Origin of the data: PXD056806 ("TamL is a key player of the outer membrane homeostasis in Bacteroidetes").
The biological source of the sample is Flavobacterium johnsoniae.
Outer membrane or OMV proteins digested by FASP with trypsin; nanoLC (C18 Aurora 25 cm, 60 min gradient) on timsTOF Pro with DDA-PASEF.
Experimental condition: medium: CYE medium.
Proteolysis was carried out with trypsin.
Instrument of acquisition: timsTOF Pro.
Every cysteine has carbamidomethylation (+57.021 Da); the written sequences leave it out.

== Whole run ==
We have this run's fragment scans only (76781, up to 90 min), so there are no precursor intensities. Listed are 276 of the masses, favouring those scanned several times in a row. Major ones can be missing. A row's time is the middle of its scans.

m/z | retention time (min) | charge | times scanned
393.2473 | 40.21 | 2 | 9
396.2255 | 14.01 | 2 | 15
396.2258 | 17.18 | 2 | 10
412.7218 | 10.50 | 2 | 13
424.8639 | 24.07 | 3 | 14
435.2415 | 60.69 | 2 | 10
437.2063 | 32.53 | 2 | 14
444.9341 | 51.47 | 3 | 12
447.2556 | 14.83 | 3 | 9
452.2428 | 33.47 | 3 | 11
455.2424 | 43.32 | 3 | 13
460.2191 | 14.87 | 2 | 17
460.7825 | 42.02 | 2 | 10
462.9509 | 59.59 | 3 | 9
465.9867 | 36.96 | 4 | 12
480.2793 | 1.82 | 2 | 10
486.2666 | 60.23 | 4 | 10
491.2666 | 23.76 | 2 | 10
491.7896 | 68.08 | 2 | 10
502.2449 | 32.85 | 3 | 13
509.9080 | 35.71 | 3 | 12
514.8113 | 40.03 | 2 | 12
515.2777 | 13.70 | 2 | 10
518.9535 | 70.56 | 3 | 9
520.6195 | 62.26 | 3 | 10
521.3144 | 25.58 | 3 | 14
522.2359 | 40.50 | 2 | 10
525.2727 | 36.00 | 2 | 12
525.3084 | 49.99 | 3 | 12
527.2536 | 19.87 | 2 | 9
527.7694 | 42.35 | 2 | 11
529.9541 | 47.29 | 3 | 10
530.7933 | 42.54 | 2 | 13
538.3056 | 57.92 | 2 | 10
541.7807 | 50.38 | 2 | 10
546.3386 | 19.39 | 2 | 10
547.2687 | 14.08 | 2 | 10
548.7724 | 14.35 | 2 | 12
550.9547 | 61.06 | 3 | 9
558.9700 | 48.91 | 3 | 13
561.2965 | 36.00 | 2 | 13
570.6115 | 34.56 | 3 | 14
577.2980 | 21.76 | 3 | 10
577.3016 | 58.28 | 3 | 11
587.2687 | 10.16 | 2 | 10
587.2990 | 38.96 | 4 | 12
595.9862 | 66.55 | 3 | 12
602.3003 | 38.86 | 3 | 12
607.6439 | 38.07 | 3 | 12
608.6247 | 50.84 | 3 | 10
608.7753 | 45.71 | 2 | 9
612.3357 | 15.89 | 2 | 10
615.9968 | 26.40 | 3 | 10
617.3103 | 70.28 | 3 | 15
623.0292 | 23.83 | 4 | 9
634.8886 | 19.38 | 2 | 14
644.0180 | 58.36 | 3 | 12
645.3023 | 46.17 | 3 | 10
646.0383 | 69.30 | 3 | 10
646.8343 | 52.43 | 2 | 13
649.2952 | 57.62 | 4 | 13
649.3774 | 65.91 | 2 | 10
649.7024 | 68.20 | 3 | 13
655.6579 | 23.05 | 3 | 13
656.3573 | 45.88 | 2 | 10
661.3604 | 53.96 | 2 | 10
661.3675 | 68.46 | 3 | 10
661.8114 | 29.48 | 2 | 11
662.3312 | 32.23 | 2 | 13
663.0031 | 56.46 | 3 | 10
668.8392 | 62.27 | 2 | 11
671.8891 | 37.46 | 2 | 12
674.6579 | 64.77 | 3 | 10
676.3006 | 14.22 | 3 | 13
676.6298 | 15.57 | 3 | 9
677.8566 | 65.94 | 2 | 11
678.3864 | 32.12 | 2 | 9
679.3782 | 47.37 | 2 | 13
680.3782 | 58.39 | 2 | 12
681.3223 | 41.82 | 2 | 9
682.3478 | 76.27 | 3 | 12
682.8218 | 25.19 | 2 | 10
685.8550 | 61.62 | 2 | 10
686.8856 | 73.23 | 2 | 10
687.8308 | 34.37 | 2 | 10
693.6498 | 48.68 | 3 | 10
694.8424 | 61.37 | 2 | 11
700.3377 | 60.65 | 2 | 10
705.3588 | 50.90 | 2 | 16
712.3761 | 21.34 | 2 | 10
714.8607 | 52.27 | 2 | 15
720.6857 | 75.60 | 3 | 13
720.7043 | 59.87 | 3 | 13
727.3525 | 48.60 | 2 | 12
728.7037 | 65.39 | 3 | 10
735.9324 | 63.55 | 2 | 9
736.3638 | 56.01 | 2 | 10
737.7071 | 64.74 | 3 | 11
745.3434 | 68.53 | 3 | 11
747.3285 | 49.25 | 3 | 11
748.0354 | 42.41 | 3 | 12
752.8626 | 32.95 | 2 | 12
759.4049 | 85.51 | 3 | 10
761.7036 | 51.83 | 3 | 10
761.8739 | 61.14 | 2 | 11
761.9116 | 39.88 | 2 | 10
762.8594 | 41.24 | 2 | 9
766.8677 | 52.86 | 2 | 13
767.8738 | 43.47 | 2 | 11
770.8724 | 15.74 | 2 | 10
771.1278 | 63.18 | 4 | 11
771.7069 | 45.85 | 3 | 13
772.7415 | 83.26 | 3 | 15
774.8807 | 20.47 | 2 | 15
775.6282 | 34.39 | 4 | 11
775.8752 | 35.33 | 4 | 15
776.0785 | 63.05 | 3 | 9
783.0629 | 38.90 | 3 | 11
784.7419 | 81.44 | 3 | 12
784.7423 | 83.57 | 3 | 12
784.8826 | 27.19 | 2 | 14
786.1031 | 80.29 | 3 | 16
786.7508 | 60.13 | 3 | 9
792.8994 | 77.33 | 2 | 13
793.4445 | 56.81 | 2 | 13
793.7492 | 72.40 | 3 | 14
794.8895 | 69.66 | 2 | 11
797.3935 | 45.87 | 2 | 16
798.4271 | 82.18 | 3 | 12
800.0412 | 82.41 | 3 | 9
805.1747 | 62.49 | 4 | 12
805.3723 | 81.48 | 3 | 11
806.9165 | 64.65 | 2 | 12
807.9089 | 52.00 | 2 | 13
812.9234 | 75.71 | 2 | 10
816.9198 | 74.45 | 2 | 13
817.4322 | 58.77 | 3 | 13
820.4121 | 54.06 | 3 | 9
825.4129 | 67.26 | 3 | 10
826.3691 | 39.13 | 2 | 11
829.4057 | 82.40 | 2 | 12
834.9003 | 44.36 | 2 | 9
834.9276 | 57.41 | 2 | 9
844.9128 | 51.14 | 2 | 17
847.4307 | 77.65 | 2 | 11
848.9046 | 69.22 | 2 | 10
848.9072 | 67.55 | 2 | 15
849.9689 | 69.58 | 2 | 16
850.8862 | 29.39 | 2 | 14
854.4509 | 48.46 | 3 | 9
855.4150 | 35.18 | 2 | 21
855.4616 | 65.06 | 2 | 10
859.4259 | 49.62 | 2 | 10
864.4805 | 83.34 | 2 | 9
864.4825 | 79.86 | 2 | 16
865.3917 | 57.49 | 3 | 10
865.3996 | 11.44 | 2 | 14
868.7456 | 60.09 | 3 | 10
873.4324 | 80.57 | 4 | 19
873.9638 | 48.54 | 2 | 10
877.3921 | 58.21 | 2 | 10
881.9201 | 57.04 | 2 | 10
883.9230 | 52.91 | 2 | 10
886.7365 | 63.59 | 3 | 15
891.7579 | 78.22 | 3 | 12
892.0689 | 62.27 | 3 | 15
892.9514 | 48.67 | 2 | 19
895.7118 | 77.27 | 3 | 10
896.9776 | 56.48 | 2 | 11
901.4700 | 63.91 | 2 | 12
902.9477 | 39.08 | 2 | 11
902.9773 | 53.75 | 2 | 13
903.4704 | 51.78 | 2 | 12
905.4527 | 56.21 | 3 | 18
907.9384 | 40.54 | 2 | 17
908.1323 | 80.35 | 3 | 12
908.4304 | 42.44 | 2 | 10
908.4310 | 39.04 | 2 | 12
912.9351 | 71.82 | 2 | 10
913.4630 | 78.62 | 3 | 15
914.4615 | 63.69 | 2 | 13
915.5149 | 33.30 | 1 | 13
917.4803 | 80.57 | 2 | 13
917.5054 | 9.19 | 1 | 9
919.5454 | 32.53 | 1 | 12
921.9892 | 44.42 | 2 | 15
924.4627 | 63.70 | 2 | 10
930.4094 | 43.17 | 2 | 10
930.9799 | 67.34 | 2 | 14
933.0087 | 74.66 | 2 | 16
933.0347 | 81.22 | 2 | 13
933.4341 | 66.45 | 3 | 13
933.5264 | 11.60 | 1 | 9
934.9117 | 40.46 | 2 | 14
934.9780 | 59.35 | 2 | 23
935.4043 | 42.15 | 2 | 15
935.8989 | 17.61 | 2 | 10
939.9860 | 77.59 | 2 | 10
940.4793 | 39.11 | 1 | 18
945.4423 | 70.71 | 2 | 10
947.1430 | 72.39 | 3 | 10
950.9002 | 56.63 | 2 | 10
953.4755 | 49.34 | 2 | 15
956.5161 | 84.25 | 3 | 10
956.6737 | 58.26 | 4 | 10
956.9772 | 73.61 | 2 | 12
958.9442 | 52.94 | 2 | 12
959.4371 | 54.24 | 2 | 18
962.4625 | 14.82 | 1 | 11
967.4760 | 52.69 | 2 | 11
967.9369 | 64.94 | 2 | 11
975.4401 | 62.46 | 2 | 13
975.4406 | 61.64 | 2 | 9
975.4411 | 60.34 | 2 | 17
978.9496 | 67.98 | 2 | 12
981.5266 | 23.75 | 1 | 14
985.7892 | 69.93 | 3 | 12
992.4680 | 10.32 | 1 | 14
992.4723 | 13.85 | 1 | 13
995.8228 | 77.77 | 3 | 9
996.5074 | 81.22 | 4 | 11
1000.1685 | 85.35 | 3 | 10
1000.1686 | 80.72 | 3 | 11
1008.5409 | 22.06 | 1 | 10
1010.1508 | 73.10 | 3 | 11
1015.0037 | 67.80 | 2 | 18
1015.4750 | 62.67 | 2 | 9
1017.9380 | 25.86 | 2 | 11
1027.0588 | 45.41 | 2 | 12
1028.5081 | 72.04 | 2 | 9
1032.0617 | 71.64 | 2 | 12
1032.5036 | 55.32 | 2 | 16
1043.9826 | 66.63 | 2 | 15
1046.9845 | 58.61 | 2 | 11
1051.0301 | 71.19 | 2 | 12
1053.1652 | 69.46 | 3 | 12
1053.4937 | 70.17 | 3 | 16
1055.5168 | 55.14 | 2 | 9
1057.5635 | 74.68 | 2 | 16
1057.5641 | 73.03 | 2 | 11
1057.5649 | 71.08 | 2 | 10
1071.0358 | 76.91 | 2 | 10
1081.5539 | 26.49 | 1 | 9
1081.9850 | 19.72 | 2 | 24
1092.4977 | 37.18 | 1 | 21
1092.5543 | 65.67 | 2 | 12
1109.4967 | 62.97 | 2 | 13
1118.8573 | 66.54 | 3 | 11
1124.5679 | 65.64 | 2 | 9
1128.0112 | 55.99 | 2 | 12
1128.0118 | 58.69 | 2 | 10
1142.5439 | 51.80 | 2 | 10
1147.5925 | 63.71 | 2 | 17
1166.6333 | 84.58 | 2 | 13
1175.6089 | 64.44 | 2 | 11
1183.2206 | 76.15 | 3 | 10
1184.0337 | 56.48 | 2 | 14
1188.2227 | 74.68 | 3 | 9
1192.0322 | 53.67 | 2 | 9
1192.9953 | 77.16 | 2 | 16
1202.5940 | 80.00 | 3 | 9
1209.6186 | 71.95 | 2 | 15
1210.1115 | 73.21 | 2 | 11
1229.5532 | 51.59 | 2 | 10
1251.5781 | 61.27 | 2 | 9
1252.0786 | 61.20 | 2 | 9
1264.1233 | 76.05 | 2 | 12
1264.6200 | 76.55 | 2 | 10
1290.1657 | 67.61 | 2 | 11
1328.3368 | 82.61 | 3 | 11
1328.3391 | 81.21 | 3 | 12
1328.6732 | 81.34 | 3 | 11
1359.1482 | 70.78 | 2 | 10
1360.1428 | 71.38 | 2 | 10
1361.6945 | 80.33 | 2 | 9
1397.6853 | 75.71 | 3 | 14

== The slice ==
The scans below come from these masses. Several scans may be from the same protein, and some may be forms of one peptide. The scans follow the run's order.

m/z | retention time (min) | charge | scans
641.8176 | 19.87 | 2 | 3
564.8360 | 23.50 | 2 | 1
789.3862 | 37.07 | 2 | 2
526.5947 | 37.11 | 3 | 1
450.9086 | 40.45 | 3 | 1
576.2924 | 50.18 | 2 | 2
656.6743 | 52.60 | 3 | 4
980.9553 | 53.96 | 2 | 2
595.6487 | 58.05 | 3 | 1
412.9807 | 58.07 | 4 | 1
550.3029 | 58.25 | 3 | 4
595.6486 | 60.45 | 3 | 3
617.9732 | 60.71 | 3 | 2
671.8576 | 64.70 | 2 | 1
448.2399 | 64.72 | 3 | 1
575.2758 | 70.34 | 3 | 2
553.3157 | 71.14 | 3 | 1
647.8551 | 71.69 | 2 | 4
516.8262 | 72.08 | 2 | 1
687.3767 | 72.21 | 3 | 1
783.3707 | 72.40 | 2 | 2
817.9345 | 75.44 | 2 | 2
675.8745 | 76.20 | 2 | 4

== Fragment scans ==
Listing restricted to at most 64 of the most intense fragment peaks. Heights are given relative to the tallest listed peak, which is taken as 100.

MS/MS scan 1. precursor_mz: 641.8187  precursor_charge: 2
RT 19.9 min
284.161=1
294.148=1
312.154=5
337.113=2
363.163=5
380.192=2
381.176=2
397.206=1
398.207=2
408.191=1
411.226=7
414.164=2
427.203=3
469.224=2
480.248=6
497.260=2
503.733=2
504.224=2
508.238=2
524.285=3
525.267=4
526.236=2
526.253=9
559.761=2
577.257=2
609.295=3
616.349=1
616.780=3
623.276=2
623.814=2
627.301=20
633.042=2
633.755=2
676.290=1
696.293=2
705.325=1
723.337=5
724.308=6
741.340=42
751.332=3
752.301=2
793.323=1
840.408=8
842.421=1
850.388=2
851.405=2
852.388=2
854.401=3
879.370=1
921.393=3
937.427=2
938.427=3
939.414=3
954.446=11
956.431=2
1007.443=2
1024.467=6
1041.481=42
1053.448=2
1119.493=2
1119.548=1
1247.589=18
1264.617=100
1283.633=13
Top hit: QLSNVNTDTYK
Probability correct: 99%
Protein: Peptidase S9, prolyl oligopeptidase active site domain protein (Fjoh_0636, A5FM97)
Assignments: 1041.481 is y(9) | 741.340 is y(6) | 627.301 is y(5) | 954.446 is y(8) | 526.253 is y(4) | 840.408 is y(7) | 411.226 is y(3) | 724.308 is y(6)-NH3 | 1024.467 is y(9)-NH3 | 312.154 is b(3)-NH3 | 723.337 is y(6)-H2O | 525.267 is b(5)-NH3 | 524.285 is b(5)-H2O | 609.295 is y(5)-H2O | 854.401 is b(8)-H2O | 956.431 is b(9)-NH3 | 469.224 is y(8)-NH3²⁺ | 937.427 is y(8)-NH3 | 508.238 is y(4)-H2O | 1119.493 is b(10)-NH3

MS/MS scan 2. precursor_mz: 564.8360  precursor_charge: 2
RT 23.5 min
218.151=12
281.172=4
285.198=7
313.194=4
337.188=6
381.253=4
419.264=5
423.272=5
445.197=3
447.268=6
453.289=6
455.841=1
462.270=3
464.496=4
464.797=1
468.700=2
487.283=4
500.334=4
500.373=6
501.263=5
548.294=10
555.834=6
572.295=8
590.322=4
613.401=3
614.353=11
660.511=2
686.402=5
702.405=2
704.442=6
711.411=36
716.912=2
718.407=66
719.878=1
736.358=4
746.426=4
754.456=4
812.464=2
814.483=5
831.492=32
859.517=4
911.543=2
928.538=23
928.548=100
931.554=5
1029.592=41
Top hit: VTPLGISKDAK
Probability correct: 99%
Protein: Peptidase S9, prolyl oligopeptidase active site domain protein (Fjoh_0636, A5FM97)
Assignments: 928.548 is y(9) | 718.407 is y(7) | 1029.592 is y(10) | 831.492 is y(8) | 218.151 is y(2) | 548.294 is y(5) | 555.834 is precursor-H2O²⁺

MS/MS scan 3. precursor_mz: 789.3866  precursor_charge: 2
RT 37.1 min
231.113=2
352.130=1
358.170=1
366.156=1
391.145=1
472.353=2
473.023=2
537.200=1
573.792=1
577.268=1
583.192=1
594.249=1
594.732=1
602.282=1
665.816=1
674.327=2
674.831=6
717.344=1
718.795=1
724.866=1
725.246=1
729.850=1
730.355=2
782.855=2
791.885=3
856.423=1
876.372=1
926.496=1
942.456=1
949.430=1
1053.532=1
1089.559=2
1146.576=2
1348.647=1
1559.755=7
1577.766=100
Top hit: MVNSGYDHSDVILK
Probability correct: 90%
Protein: CubicO group peptidase, beta-lactamase class C family (SAMN05444388_11120, A0A1M5T7T5)
Assignments: 1577.766 is precursor | 674.327 is y(12)²⁺ | 1146.576 is y(10) | 472.353 is y(4) | 1089.559 is y(9) | 231.113 is b(2) | 594.732 is b(11)-NH3²⁺ | 926.496 is y(8) | 594.249 is b(11)-H2O²⁺ | 573.792 is y(10)²⁺ | 665.816 is y(12)-NH3²⁺

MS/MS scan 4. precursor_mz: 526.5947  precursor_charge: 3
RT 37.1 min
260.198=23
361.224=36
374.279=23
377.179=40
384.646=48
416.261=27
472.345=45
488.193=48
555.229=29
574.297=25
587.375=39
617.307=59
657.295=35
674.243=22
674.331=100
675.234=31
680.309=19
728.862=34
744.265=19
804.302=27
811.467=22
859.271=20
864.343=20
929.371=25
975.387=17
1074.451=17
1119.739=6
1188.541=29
Top hit: MVNSGYDHSDVILK
Probability correct: 90%
Protein: CubicO group peptidase, beta-lactamase class C family (SAMN05444388_11120, A0A1M5T7T5)
Assignments: 674.331 is y(12)²⁺ | 617.307 is y(11)²⁺ | 472.345 is y(4) | 587.375 is y(5) | 260.198 is y(2) | 811.467 is y(7)

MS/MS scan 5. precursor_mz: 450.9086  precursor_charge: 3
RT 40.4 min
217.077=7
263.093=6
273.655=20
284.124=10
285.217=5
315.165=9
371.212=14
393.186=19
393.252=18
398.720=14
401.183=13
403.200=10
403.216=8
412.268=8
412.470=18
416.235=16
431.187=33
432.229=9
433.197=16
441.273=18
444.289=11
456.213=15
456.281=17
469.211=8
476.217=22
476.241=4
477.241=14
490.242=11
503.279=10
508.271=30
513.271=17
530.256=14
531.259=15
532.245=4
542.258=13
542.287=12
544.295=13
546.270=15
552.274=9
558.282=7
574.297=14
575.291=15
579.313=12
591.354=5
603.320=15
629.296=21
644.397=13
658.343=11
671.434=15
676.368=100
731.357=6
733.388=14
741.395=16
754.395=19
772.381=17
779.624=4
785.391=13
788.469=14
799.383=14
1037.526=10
Top hit: AKNPYTPADFVK
Probability correct: 99%
Protein: CubicO group peptidase, beta-lactamase class C family (SAMN05444388_11120, A0A1M5T7T5)
Assignments: 676.368 is y(6) | 508.271 is y(4) | 476.217 is internal NPYT | 754.395 is b(7)-H2O | 393.252 is y(3) | 574.297 is b(5) | 530.256 is internal PYTPA | 579.313 is y(5) | 658.343 is y(6)-H2O | 284.124 is internal PAD | 1037.526 is y(9)

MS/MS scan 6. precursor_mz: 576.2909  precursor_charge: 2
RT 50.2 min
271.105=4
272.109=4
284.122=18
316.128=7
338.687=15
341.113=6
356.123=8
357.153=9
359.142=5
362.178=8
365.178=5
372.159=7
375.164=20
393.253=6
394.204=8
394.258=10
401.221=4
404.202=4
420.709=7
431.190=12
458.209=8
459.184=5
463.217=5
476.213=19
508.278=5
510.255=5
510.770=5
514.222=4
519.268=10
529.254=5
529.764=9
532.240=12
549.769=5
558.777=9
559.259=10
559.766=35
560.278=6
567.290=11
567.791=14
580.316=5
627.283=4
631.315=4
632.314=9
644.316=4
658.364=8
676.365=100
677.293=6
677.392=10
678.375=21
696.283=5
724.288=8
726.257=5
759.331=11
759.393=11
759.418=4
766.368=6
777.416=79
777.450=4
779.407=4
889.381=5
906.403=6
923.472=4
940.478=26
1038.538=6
Compared with scan 5, the neutral mass is about 199.14 Da lighter. Recurring here: that scan's y(3), y(4) and y(6). Moved by the same mass: scan 5's b(5) to 375.164 (b(3) here).
Top hit: NPYTPADFVK
Probability correct: 99%
Protein: CubicO group peptidase, beta-lactamase class C family (SAMN05444388_11120, A0A1M5T7T5)
Assignments: 676.365 is y(6) | 777.416 is y(7) | 940.478 is y(8) | 375.164 is b(3) | 476.213 is b(4) | 284.122 is internal PAD | 338.687 is y(6)²⁺ | 567.791 is precursor-H2O²⁺ M+1 | 431.190 is internal PADF | 759.393 is y(7)-H2O | 567.290 is precursor-H2O²⁺ | 759.331 is b(7) | 519.268 is y(9)²⁺ | 357.153 is b(3)-H2O | 458.209 is b(4)-H2O | 658.364 is y(6)-H2O | 393.253 is y(3) | 906.403 is b(8) | 508.278 is y(4) | 459.184 is b(4)-NH3 | 889.381 is b(8)-NH3 | 627.283 is b(6)-NH3

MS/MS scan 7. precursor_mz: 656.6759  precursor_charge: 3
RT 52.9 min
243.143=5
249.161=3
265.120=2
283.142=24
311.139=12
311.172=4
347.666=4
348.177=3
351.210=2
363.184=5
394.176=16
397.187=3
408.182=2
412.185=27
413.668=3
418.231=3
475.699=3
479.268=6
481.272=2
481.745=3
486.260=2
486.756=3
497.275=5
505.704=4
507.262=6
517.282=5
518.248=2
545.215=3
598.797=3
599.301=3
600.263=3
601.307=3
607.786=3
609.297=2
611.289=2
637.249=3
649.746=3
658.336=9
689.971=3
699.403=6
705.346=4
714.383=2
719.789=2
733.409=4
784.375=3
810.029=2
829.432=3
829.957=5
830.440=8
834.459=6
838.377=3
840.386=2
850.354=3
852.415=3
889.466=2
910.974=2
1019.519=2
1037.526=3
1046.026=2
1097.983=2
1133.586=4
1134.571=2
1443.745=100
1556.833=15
Top hit: FYTIPVNGGNATEIKDTK
Probability correct: 99%
Protein: Peptidase S9, prolyl oligopeptidase active site domain protein (Fjoh_0636, A5FM97)
Assignments: 1443.745 is y(14) | 412.185 is b(3) | 283.142 is a(2) | 394.176 is b(3)-H2O | 1556.833 is y(15) | 311.139 is b(2) | 507.262 is b(4)-H2O | 834.459 is y(7) | 363.184 is y(3) | 733.409 is y(6) | 1133.586 is y(11) | 311.172 is internal PVN | 829.432 is y(16)²⁺ | 852.415 is b(16)-NH3²⁺ | 486.260 is internal EIKD | 1019.519 is y(9) | 910.974 is y(17)²⁺ | 1134.571 is b(11) | 265.120 is internal YT

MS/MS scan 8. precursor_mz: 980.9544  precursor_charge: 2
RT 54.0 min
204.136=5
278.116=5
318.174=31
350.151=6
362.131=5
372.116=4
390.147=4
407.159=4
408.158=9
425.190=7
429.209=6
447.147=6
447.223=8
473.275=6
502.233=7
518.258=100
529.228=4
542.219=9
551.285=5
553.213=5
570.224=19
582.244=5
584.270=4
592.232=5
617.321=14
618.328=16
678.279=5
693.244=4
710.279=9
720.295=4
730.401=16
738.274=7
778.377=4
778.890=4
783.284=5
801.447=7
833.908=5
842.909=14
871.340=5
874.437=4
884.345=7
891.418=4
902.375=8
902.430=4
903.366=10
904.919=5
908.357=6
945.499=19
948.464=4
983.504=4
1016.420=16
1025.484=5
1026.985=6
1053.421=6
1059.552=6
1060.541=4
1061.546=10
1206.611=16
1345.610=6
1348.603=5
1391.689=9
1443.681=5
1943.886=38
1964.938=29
Top hit: YNEYGQFNGSALVAENGK
Probability correct: 99%
Protein: CubicO group peptidase, beta-lactamase class C family (SAMN05444388_11120, A0A1M5T7T5)
Assignments: 518.258 is y(5) | 318.174 is y(3) | 945.499 is y(10) | 570.224 is b(4) | 1016.420 is b(8) | 1206.611 is y(12) | 730.401 is y(7) | 617.321 is y(6) | 1391.689 is y(14) | 902.375 is b(7) | 447.223 is y(4) | 738.274 is b(6)-NH3 | 884.345 is b(7)-H2O | 801.447 is y(8) | 429.209 is y(4)-H2O | 1059.552 is y(11) | 204.136 is y(2) | 278.116 is b(2) | 833.908 is y(16)-NH3²⁺ | 1443.681 is b(13) | 407.159 is b(3)

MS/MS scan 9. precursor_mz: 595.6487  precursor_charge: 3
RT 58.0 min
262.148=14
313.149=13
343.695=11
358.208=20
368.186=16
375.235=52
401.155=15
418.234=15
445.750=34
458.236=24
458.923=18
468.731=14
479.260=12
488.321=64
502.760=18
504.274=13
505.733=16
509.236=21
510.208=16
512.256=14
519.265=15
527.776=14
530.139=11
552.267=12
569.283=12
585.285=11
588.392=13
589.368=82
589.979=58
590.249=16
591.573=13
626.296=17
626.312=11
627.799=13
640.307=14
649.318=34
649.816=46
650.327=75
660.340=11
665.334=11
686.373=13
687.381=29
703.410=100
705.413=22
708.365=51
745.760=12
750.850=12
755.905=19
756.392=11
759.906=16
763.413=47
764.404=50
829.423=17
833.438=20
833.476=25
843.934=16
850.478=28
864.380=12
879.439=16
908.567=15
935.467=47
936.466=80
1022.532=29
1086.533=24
Top hit: VIEHGGGIN[+0.9840]GFNTIISR
Probability correct: 95%
Protein: CubicO group peptidase, beta-lactamase class C family (SAMN05444388_11120, A0A1M5T7T5)
Assignments: 703.410 is y(6) | 589.368 is y(5) | 650.327 is b(7) | 488.321 is y(4) | 589.979 is precursor-NH3³⁺ | 375.235 is y(3) | 763.413 is b(8) | 935.467 is b(10) | 649.816 is b(13)²⁺ M+1 | 649.318 is b(13)²⁺ | 1022.532 is y(9) | 850.478 is y(7) | 358.208 is y(3)-NH3 | 502.760 is y(9)-H2O²⁺ | 640.307 is b(13)-H2O²⁺ | 262.148 is y(2) | 479.260 is b(4) | 343.695 is y(6)-NH3²⁺

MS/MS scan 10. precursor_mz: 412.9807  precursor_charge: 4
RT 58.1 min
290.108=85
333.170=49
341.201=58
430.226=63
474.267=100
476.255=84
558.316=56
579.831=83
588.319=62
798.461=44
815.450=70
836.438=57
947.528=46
Top hit: TFDKLPLEFKPGEK
Probability correct: 90%
Protein: CubicO group peptidase, beta-lactamase class C family (SAMN05444388_11120, A0A1M5T7T5)
Assignments: 474.267 is y(8)²⁺ | 815.450 is b(7) | 430.226 is y(4) | 558.316 is y(5) | 333.170 is y(3) | 947.528 is y(8)

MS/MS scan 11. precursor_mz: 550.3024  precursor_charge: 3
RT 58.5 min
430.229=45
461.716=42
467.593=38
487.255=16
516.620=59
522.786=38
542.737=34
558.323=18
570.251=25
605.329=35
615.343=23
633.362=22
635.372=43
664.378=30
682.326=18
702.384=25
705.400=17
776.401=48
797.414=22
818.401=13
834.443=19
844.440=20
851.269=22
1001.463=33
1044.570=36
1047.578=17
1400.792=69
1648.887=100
Top hit: TFDKLPLEFKPGEK
Probability correct: 99%
Protein: CubicO group peptidase, beta-lactamase class C family (SAMN05444388_11120, A0A1M5T7T5)
Assignments: 1648.887 is precursor | 1400.792 is y(12) | 516.620 is y(13)³⁺ | 430.229 is y(4) | 522.786 is y(9)²⁺ | 467.593 is y(12)³⁺ | 1044.570 is y(9) | 605.329 is b(5) | 702.384 is b(6) | 834.443 is y(7) | 558.323 is y(5) | 705.400 is y(6) | 487.255 is internal PLEF

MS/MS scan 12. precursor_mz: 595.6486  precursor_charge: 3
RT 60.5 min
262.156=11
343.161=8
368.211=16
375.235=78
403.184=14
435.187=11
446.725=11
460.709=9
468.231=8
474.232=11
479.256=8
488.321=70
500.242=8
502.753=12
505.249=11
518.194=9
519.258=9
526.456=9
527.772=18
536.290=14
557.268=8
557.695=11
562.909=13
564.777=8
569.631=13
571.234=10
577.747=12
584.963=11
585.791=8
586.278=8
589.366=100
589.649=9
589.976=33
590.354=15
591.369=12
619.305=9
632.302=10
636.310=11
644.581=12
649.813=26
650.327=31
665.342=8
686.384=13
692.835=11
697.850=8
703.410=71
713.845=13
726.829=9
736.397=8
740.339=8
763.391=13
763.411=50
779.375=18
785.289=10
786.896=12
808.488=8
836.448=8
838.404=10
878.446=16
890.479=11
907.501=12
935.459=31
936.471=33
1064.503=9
The same precursor as scan 9, but 2 min later. Shared peaks include that scan's b(7), b(8), b(10), y(2), y(3), y(4), y(5) and y(6).
Top hit: VIEHGGGIN[+0.9840]GFNTIISR
Probability correct: 99%
Protein: CubicO group peptidase, beta-lactamase class C family (SAMN05444388_11120, A0A1M5T7T5)
Assignments: 589.366 is y(5) | 375.235 is y(3) | 703.410 is y(6) | 488.321 is y(4) | 763.411 is b(8) | 589.976 is precursor-NH3³⁺ | 935.459 is b(10) | 650.327 is b(7) | 878.446 is b(9) | 536.290 is b(5) | 686.384 is y(6)-NH3 | 713.845 is y(14)-NH3²⁺ | 502.753 is y(9)-H2O²⁺ | 907.501 is y(8) | 786.896 is y(15)²⁺ | 262.156 is y(2) | 890.479 is y(8)-NH3 | 589.649 is precursor-H2O³⁺ | 1064.503 is b(11)-H2O | 343.161 is internal GGIN[+0.9840] | 468.231 is b(10)²⁺ | 479.256 is b(4)

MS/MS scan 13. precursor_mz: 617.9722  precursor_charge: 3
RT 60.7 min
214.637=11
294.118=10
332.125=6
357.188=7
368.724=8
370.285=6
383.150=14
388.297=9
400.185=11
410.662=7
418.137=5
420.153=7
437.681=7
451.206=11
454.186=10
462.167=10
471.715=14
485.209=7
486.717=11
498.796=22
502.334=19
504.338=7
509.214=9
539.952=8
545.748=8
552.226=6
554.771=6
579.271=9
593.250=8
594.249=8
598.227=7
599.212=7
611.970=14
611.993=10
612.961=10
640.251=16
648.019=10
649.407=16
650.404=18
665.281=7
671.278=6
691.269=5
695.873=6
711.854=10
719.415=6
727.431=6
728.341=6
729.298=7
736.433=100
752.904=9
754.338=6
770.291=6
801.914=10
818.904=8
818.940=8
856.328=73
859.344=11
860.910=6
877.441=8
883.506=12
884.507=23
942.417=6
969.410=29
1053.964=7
Top hit: TDMNHAGEIFSFNLKK
Probability correct: 99%
Protein: Peptidase S9, prolyl oligopeptidase active site domain protein (Fjoh_0636, A5FM97)
Assignments: 736.433 is y(6) | 856.328 is b(8) | 969.410 is b(9) | 498.796 is y(8)²⁺ | 502.334 is y(4) | 649.407 is y(5) | 383.150 is internal MNH | 611.970 is precursor-H2O³⁺ | 883.506 is y(7) | 454.186 is internal MNHA | 462.167 is b(4) | 388.297 is y(3) | 752.904 is y(13)²⁺ | 368.724 is y(6)²⁺ | 593.250 is b(11)-H2O²⁺ | 485.209 is b(9)²⁺ | 420.153 is b(8)-NH3²⁺ | 695.873 is y(12)²⁺ | 719.415 is y(6)-NH3 | 370.285 is y(3)-H2O

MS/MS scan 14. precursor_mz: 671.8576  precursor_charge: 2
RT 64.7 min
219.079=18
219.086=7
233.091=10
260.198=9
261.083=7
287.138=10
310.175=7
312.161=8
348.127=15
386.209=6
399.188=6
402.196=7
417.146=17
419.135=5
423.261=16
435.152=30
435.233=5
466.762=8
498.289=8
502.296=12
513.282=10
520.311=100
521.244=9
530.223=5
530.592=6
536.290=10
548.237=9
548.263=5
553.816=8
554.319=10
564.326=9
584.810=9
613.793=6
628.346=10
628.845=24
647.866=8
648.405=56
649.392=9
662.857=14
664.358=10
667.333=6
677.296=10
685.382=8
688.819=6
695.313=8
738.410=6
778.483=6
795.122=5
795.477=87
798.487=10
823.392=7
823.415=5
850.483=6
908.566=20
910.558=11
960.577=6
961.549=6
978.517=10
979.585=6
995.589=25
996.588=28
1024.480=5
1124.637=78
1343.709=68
Top hit: SMESLFKPYIK
Probability correct: 99%
Protein: CubicO group peptidase, beta-lactamase class C family (SAMN05444388_11120, A0A1M5T7T5)
Assignments: 520.311 is y(4) | 795.477 is y(6) | 1124.637 is y(9) | 648.405 is y(5) | 435.152 is b(4) | 996.588 is y(8) M+1 | 995.589 is y(8) | 908.566 is y(7) | 219.079 is b(2) | 417.146 is b(4)-H2O | 423.261 is y(3) | 348.127 is b(3) | 662.857 is precursor-H2O²⁺ | 628.346 is y(10)²⁺ | 677.296 is b(6)-H2O | 536.290 is internal FKPY | 554.319 is y(9)-H2O²⁺ M+1 | 548.237 is b(5) | 260.198 is y(2) | 553.816 is y(9)-H2O²⁺ | 695.313 is b(6) | 823.392 is b(7) | 530.223 is b(5)-H2O

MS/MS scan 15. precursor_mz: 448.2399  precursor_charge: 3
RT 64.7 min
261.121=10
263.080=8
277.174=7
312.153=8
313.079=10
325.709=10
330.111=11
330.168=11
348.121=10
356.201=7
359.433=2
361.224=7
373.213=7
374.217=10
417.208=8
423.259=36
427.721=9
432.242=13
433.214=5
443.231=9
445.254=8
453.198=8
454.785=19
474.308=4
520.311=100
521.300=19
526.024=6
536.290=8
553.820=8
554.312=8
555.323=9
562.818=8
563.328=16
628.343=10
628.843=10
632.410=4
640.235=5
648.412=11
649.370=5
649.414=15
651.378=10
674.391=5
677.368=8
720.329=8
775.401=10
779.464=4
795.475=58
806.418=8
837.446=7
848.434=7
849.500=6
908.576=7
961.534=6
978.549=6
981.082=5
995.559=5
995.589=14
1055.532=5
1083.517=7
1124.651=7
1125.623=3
Same neutral mass as scan 14, in a different charge state and at about the same time. Shared peaks include scan 14's b(3), y(3), y(4), y(5), y(6), y(8), y(9) and y(10)²⁺.
Top hit: SMESLFKPYIK
Probability correct: 99%
Protein: CubicO group peptidase, beta-lactamase class C family (SAMN05444388_11120, A0A1M5T7T5)
Assignments: 520.311 is y(4) | 795.475 is y(6) | 423.259 is y(3) | 454.785 is y(7)²⁺ | 995.589 is y(8) | 648.412 is y(5) | 330.168 is internal ESL | 330.111 is b(3)-H2O | 261.121 is internal PY | 348.121 is b(3) | 628.343 is y(10)²⁺ | 628.843 is y(10)²⁺ M+1 | 312.153 is internal ESL-H2O | 562.818 is y(9)²⁺ | 553.820 is y(9)-H2O²⁺ | 536.290 is internal FKPY | 554.312 is y(9)-NH3²⁺ | 1124.651 is y(9) | 1083.517 is b(9) | 978.549 is y(8)-NH3

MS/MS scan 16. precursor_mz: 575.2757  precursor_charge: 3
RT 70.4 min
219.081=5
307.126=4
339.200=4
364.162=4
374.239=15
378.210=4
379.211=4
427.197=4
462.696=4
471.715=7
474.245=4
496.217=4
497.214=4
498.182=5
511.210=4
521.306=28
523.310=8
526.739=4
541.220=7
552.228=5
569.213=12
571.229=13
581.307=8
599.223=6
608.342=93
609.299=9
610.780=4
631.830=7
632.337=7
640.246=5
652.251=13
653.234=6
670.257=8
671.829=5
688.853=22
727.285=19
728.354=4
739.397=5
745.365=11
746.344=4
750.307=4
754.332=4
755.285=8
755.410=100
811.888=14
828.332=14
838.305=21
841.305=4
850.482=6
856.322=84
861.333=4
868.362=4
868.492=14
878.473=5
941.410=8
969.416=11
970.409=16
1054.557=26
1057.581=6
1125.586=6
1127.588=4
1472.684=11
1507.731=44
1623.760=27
Compared with scan 13, this peptide measures about 128.09 Da lighter. Shared peaks include that scan's b(8) and b(9). Shifted by that mass, divided by the ion's charge: that scan's y(4) to 374.239 (y(3) here), y(5) to 521.306 (y(4) here), y(6) to 608.342 (y(5) here), y(7) to 755.410 (y(6) here), y(12)²⁺ to 631.830 (y(11)²⁺ here).
Top hit: TDMNHAGEIFSFNLK
Probability correct: 99%
Protein: Peptidase S9, prolyl oligopeptidase active site domain protein (Fjoh_0636, A5FM97)
Assignments: 755.410 is y(6) | 608.342 is y(5) | 856.322 is b(8) | 1507.731 is y(13) | 521.306 is y(4) | 1054.557 is y(9) | 688.853 is y(12)²⁺ | 838.305 is b(8)-H2O | 727.285 is b(7) | 374.239 is y(3) | 868.492 is y(7) | 811.888 is y(14)²⁺ | 828.332 is a(8) | 571.229 is a(5) | 652.251 is b(6)-H2O | 969.416 is b(9) | 745.365 is y(13)-H2O²⁺ | 670.257 is b(6) | 941.410 is a(9) | 632.337 is y(11)²⁺ M+1 | 631.830 is y(11)²⁺ | 653.234 is b(6)-NH3 | 850.482 is y(7)-H2O | 599.223 is b(5) | 1125.586 is y(10) | 496.217 is internal FSFN | 378.210 is y(6)²⁺

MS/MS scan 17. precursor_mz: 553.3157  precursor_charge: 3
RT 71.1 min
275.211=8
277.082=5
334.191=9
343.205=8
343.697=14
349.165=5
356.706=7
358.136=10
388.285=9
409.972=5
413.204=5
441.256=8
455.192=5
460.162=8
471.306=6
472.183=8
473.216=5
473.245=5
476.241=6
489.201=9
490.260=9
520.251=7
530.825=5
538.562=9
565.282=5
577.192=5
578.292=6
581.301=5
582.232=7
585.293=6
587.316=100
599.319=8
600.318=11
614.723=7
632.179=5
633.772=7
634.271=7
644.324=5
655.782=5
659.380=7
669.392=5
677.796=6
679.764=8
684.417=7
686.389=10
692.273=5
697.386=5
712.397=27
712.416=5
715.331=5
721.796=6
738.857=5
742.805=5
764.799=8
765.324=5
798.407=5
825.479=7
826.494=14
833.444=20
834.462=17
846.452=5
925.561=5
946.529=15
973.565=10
Top hit: KIDNQILFVPSLDR
Probability correct: 90%
Protein: TonB-dependent receptor, plug (Fjoh_3179, A5FF33)
Assignments: 587.316 is y(5) | 712.397 is b(6) | 833.444 is y(7) | 946.529 is y(8) | 343.697 is y(6)²⁺ | 686.389 is y(6) | 358.136 is internal DNQ | 490.260 is y(4) | 599.319 is b(5) | 356.706 is b(6)²⁺ | 825.479 is b(7) | 581.301 is b(5)-H2O | 413.204 is internal PSLD

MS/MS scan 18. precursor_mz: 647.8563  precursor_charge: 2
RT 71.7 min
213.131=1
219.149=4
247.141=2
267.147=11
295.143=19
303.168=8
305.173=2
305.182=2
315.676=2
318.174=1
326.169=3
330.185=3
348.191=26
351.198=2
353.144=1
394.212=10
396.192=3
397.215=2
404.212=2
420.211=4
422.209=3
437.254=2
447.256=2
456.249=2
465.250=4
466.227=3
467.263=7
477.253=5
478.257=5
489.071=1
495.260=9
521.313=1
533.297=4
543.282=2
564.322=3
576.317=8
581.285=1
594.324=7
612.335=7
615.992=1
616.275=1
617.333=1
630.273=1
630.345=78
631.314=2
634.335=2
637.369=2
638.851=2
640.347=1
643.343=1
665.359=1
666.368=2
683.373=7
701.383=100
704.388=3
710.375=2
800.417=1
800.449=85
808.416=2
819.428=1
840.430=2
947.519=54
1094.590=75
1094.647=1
Top hit: TVFFVAPIDGTK
Probability correct: 99%
Protein: Peptidase S9, prolyl oligopeptidase active site domain protein (Fjoh_0636, A5FM97)
Assignments: 701.383 is y(7) | 800.449 is y(8) | 630.345 is y(6) | 1094.590 is y(10) | 947.519 is y(9) | 348.191 is b(3) | 295.143 is internal FF | 267.147 is internal FF-CO | 394.212 is internal VFF | 495.260 is b(4) | 576.317 is b(5)-H2O | 467.263 is a(4) | 683.373 is y(7)-H2O | 612.335 is y(6)-H2O | 594.324 is b(5) | 477.253 is b(4)-H2O | 465.250 is internal FFVA | 533.297 is y(5) | 420.211 is y(4) | 330.185 is b(3)-H2O | 326.169 is internal PID | 638.851 is precursor-H2O²⁺ | 351.198 is y(7)²⁺ | 305.182 is y(3) | 637.369 is a(6) | 315.676 is y(6)²⁺ | 665.359 is b(6)

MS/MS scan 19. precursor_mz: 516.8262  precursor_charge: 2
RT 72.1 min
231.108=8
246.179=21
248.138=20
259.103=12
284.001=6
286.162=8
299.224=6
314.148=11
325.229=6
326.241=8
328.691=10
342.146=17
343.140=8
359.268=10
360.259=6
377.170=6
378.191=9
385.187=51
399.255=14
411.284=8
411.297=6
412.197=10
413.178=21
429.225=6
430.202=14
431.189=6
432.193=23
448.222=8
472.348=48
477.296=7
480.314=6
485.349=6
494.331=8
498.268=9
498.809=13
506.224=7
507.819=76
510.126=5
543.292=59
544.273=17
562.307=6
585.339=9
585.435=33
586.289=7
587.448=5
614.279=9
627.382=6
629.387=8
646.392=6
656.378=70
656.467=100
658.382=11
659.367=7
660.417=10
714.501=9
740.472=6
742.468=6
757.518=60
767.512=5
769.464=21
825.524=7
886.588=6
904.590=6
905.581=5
Top hit: QFTALLIVK
Probability correct: 99%
Protein: CubicO group peptidase, beta-lactamase class C family (SAMN05444388_11120, A0A1M5T7T5)
Assignments: 656.467 is y(6) | 507.819 is precursor-H2O²⁺ | 656.378 is b(6)-H2O | 757.518 is y(7) | 543.292 is b(5)-H2O | 472.348 is y(4) | 585.435 is y(5) | 246.179 is y(2) | 769.464 is b(7)-H2O | 248.138 is a(2) | 544.273 is b(5)-NH3 | 430.202 is b(4)-H2O | 259.103 is b(2)-NH3 | 359.268 is y(3) | 448.222 is b(4) | 411.297 is internal ALLI | 904.590 is y(8) | 886.588 is y(8)-H2O | 431.189 is b(4)-NH3

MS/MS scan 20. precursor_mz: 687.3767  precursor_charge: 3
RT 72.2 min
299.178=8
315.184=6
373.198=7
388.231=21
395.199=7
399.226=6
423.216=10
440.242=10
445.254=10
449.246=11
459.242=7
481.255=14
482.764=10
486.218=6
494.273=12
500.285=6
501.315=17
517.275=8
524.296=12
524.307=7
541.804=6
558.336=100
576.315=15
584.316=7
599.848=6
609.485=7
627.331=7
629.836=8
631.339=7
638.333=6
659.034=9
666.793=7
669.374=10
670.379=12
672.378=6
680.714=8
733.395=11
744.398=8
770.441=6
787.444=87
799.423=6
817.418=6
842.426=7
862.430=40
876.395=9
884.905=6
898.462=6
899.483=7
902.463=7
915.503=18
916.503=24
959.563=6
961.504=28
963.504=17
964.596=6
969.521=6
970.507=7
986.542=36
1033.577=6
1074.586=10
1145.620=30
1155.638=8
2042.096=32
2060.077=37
Top hit: FKTADLGEVLAQTQGINVR
Probability correct: 99%
Protein: TonB-dependent receptor, plug (Fjoh_3179, A5FF33)
Assignments: 558.336 is y(5) | 787.444 is y(7) | 862.430 is b(8) | 986.542 is y(9) | 1145.620 is b(11) | 961.504 is b(9) | 388.231 is y(3) | 915.503 is y(8) | 501.315 is y(4) | 481.255 is b(9)²⁺ | 733.395 is b(7) | 449.246 is y(8)-H2O²⁺ | 669.374 is y(6)-NH3 | 1074.586 is b(10) | 399.226 is internal LGEV | 969.521 is y(9)-NH3 | 541.804 is y(10)-NH3²⁺ | 599.848 is y(11)²⁺

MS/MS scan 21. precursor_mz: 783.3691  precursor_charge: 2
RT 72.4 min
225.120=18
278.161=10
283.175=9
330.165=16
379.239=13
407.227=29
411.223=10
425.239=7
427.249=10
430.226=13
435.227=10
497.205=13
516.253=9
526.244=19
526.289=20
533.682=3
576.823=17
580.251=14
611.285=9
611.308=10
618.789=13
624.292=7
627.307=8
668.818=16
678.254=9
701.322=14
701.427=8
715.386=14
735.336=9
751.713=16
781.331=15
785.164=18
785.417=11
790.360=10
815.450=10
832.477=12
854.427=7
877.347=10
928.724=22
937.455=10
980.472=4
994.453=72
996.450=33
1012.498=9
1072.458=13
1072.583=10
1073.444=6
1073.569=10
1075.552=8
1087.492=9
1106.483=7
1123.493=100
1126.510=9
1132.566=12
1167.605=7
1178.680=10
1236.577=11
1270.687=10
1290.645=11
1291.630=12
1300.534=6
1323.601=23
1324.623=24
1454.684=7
Top hit: ELSIEGFYTDYTK
Probability correct: 99%
Protein: TonB-dependent receptor, plug (Fjoh_3179, A5FF33)
Assignments: 1123.493 is y(9) | 994.453 is y(8) | 1323.601 is y(11) | 526.244 is y(4) | 225.120 is b(2)-H2O | 330.165 is b(3) | 497.205 is internal EGFY | 618.789 is y(10)²⁺ | 1236.577 is y(10) | 790.360 is y(6) | 411.223 is y(3) | 611.308 is b(6)-H2O | 425.239 is b(4)-H2O

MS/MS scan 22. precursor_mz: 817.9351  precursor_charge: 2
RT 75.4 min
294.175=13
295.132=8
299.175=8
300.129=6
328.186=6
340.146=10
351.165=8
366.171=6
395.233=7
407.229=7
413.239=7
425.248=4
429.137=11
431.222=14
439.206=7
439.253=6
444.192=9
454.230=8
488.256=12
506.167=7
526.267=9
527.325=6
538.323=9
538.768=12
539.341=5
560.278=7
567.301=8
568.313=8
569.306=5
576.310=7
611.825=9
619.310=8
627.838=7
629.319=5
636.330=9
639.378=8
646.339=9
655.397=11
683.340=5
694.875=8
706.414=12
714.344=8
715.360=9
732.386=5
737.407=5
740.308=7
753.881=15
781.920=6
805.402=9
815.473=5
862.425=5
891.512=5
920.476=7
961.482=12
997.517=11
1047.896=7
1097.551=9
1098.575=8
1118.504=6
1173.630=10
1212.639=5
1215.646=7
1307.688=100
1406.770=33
Top hit: LDVPITTYLPDYPK
Probability correct: 99%
Protein: CubicO group peptidase, beta-lactamase class C family (SAMN05444388_11120, A0A1M5T7T5)
Assignments: 1307.688 is y(11) | 1406.770 is y(12) | 715.360 is y(6)-NH3 | 538.323 is b(5) | 1097.551 is y(9) | 639.378 is b(6) | 694.875 is y(12)-H2O²⁺ | 619.310 is y(5) | 407.229 is y(3) | 413.239 is internal PITT | 328.186 is b(3) | 732.386 is y(6)

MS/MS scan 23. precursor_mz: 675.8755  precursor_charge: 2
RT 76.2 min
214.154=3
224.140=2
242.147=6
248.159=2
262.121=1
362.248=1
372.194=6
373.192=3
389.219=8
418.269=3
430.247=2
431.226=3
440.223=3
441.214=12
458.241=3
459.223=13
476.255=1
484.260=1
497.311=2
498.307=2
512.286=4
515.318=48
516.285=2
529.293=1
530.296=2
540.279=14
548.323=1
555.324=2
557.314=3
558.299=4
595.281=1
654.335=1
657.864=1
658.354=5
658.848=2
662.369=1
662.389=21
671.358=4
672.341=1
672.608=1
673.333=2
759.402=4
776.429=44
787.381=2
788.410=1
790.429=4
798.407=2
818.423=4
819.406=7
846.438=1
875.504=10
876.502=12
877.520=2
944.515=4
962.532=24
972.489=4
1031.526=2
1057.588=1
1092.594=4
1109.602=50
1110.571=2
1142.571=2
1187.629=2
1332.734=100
Top hit: QLFSVNFPGLTK
Probability correct: 99%
Protein: Peptidase S9, prolyl oligopeptidase active site domain protein (Fjoh_0636, A5FM97)
Assignments: 1109.602 is y(10) | 515.318 is y(5) | 776.429 is y(7) | 962.532 is y(9) | 662.389 is y(6) | 459.223 is b(4)-NH3 | 875.504 is y(8) | 389.219 is b(3) | 819.406 is b(7)-NH3 | 372.194 is b(3)-NH3 | 242.147 is b(2) | 1092.594 is y(10)-NH3 | 944.515 is y(9)-H2O | 972.489 is b(9)-H2O | 671.358 is b(6)-H2O | 818.423 is b(7)-H2O | 759.402 is y(7)-NH3 | 558.299 is b(5)-NH3 | 458.241 is b(4)-H2O | 418.269 is y(4) | 214.154 is a(2) | 557.314 is b(5)-H2O | 497.311 is y(5)-H2O | 224.140 is b(2)-H2O | 1187.629 is b(11)-NH3 | 248.159 is y(2) | 476.255 is b(4) | 672.341 is b(6)-NH3 | 262.121 is internal NF

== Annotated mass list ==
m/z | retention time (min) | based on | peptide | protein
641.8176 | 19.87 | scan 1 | QLSNVNTDTYK | Peptidase S9, prolyl oligopeptidase active site domain protein (A5FM97)
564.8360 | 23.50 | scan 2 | VTPLGISKDAK | Peptidase S9, prolyl oligopeptidase active site domain protein (A5FM97)
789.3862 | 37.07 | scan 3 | MVNSGYDHSDVILK | CubicO group peptidase, beta-lactamase class C family (A0A1M5T7T5)
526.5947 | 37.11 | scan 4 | MVNSGYDHSDVILK | CubicO group peptidase, beta-lactamase class C family (A0A1M5T7T5)
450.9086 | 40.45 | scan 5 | AKNPYTPADFVK | CubicO group peptidase, beta-lactamase class C family (A0A1M5T7T5)
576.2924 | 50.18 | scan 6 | NPYTPADFVK | CubicO group peptidase, beta-lactamase class C family (A0A1M5T7T5)
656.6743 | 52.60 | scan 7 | FYTIPVNGGNATEIKDTK | Peptidase S9, prolyl oligopeptidase active site domain protein (A5FM97)
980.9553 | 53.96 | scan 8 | YNEYGQFNGSALVAENGK | CubicO group peptidase, beta-lactamase class C family (A0A1M5T7T5)
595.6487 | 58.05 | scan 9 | VIEHGGGIN[+0.9840]GFNTIISR | CubicO group peptidase, beta-lactamase class C family (A0A1M5T7T5)
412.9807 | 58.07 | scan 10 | TFDKLPLEFKPGEK | CubicO group peptidase, beta-lactamase class C family (A0A1M5T7T5)
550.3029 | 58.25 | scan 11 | TFDKLPLEFKPGEK | CubicO group peptidase, beta-lactamase class C family (A0A1M5T7T5)
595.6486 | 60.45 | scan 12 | VIEHGGGIN[+0.9840]GFNTIISR | CubicO group peptidase, beta-lactamase class C family (A0A1M5T7T5)
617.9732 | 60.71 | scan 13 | TDMNHAGEIFSFNLKK | Peptidase S9, prolyl oligopeptidase active site domain protein (A5FM97)
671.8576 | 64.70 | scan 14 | SMESLFKPYIK | CubicO group peptidase, beta-lactamase class C family (A0A1M5T7T5)
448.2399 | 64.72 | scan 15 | SMESLFKPYIK | CubicO group peptidase, beta-lactamase class C family (A0A1M5T7T5)
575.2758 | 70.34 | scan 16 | TDMNHAGEIFSFNLK | Peptidase S9, prolyl oligopeptidase active site domain protein (A5FM97)
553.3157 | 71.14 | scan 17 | KIDNQILFVPSLDR | TonB-dependent receptor, plug (A5FF33)
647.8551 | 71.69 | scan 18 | TVFFVAPIDGTK | Peptidase S9, prolyl oligopeptidase active site domain protein (A5FM97)
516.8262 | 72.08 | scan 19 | QFTALLIVK | CubicO group peptidase, beta-lactamase class C family (A0A1M5T7T5)
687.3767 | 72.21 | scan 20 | FKTADLGEVLAQTQGINVR | TonB-dependent receptor, plug (A5FF33)
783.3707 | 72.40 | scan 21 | ELSIEGFYTDYTK | TonB-dependent receptor, plug (A5FF33)
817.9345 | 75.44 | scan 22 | LDVPITTYLPDYPK | CubicO group peptidase, beta-lactamase class C family (A0A1M5T7T5)
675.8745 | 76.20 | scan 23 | QLFSVNFPGLTK | Peptidase S9, prolyl oligopeptidase active site domain protein (A5FM97)

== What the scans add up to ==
- Scans 1, 2, 7, 13, 16, 18 and 23: 7 peptides of Peptidase S9, prolyl oligopeptidase active site domain protein (Fjoh_0636, A5FM97). These scans cover residues 33-43, 63-80, 283-306, 337-352 and 357-367 of its 633 residues.
- Scans 3, 4, 5, 6, 8, 9, 10, 11, 12, 14, 15, 19 and 22: 9 peptides of CubicO group peptidase, beta-lactamase class C family (SAMN05444388_11120, A0A1M5T7T5). These scans cover residues 37-54, 86-94, 103-116, 148-173, 210-223, 277-287 and 313-329 of its 487 residues.
- Scans 17, 20 and 21: 3 peptides of TonB-dependent receptor, plug (Fjoh_3179, A5FF33). These scans cover residues 139-157, 326-338 and 611-624 of its 788 residues.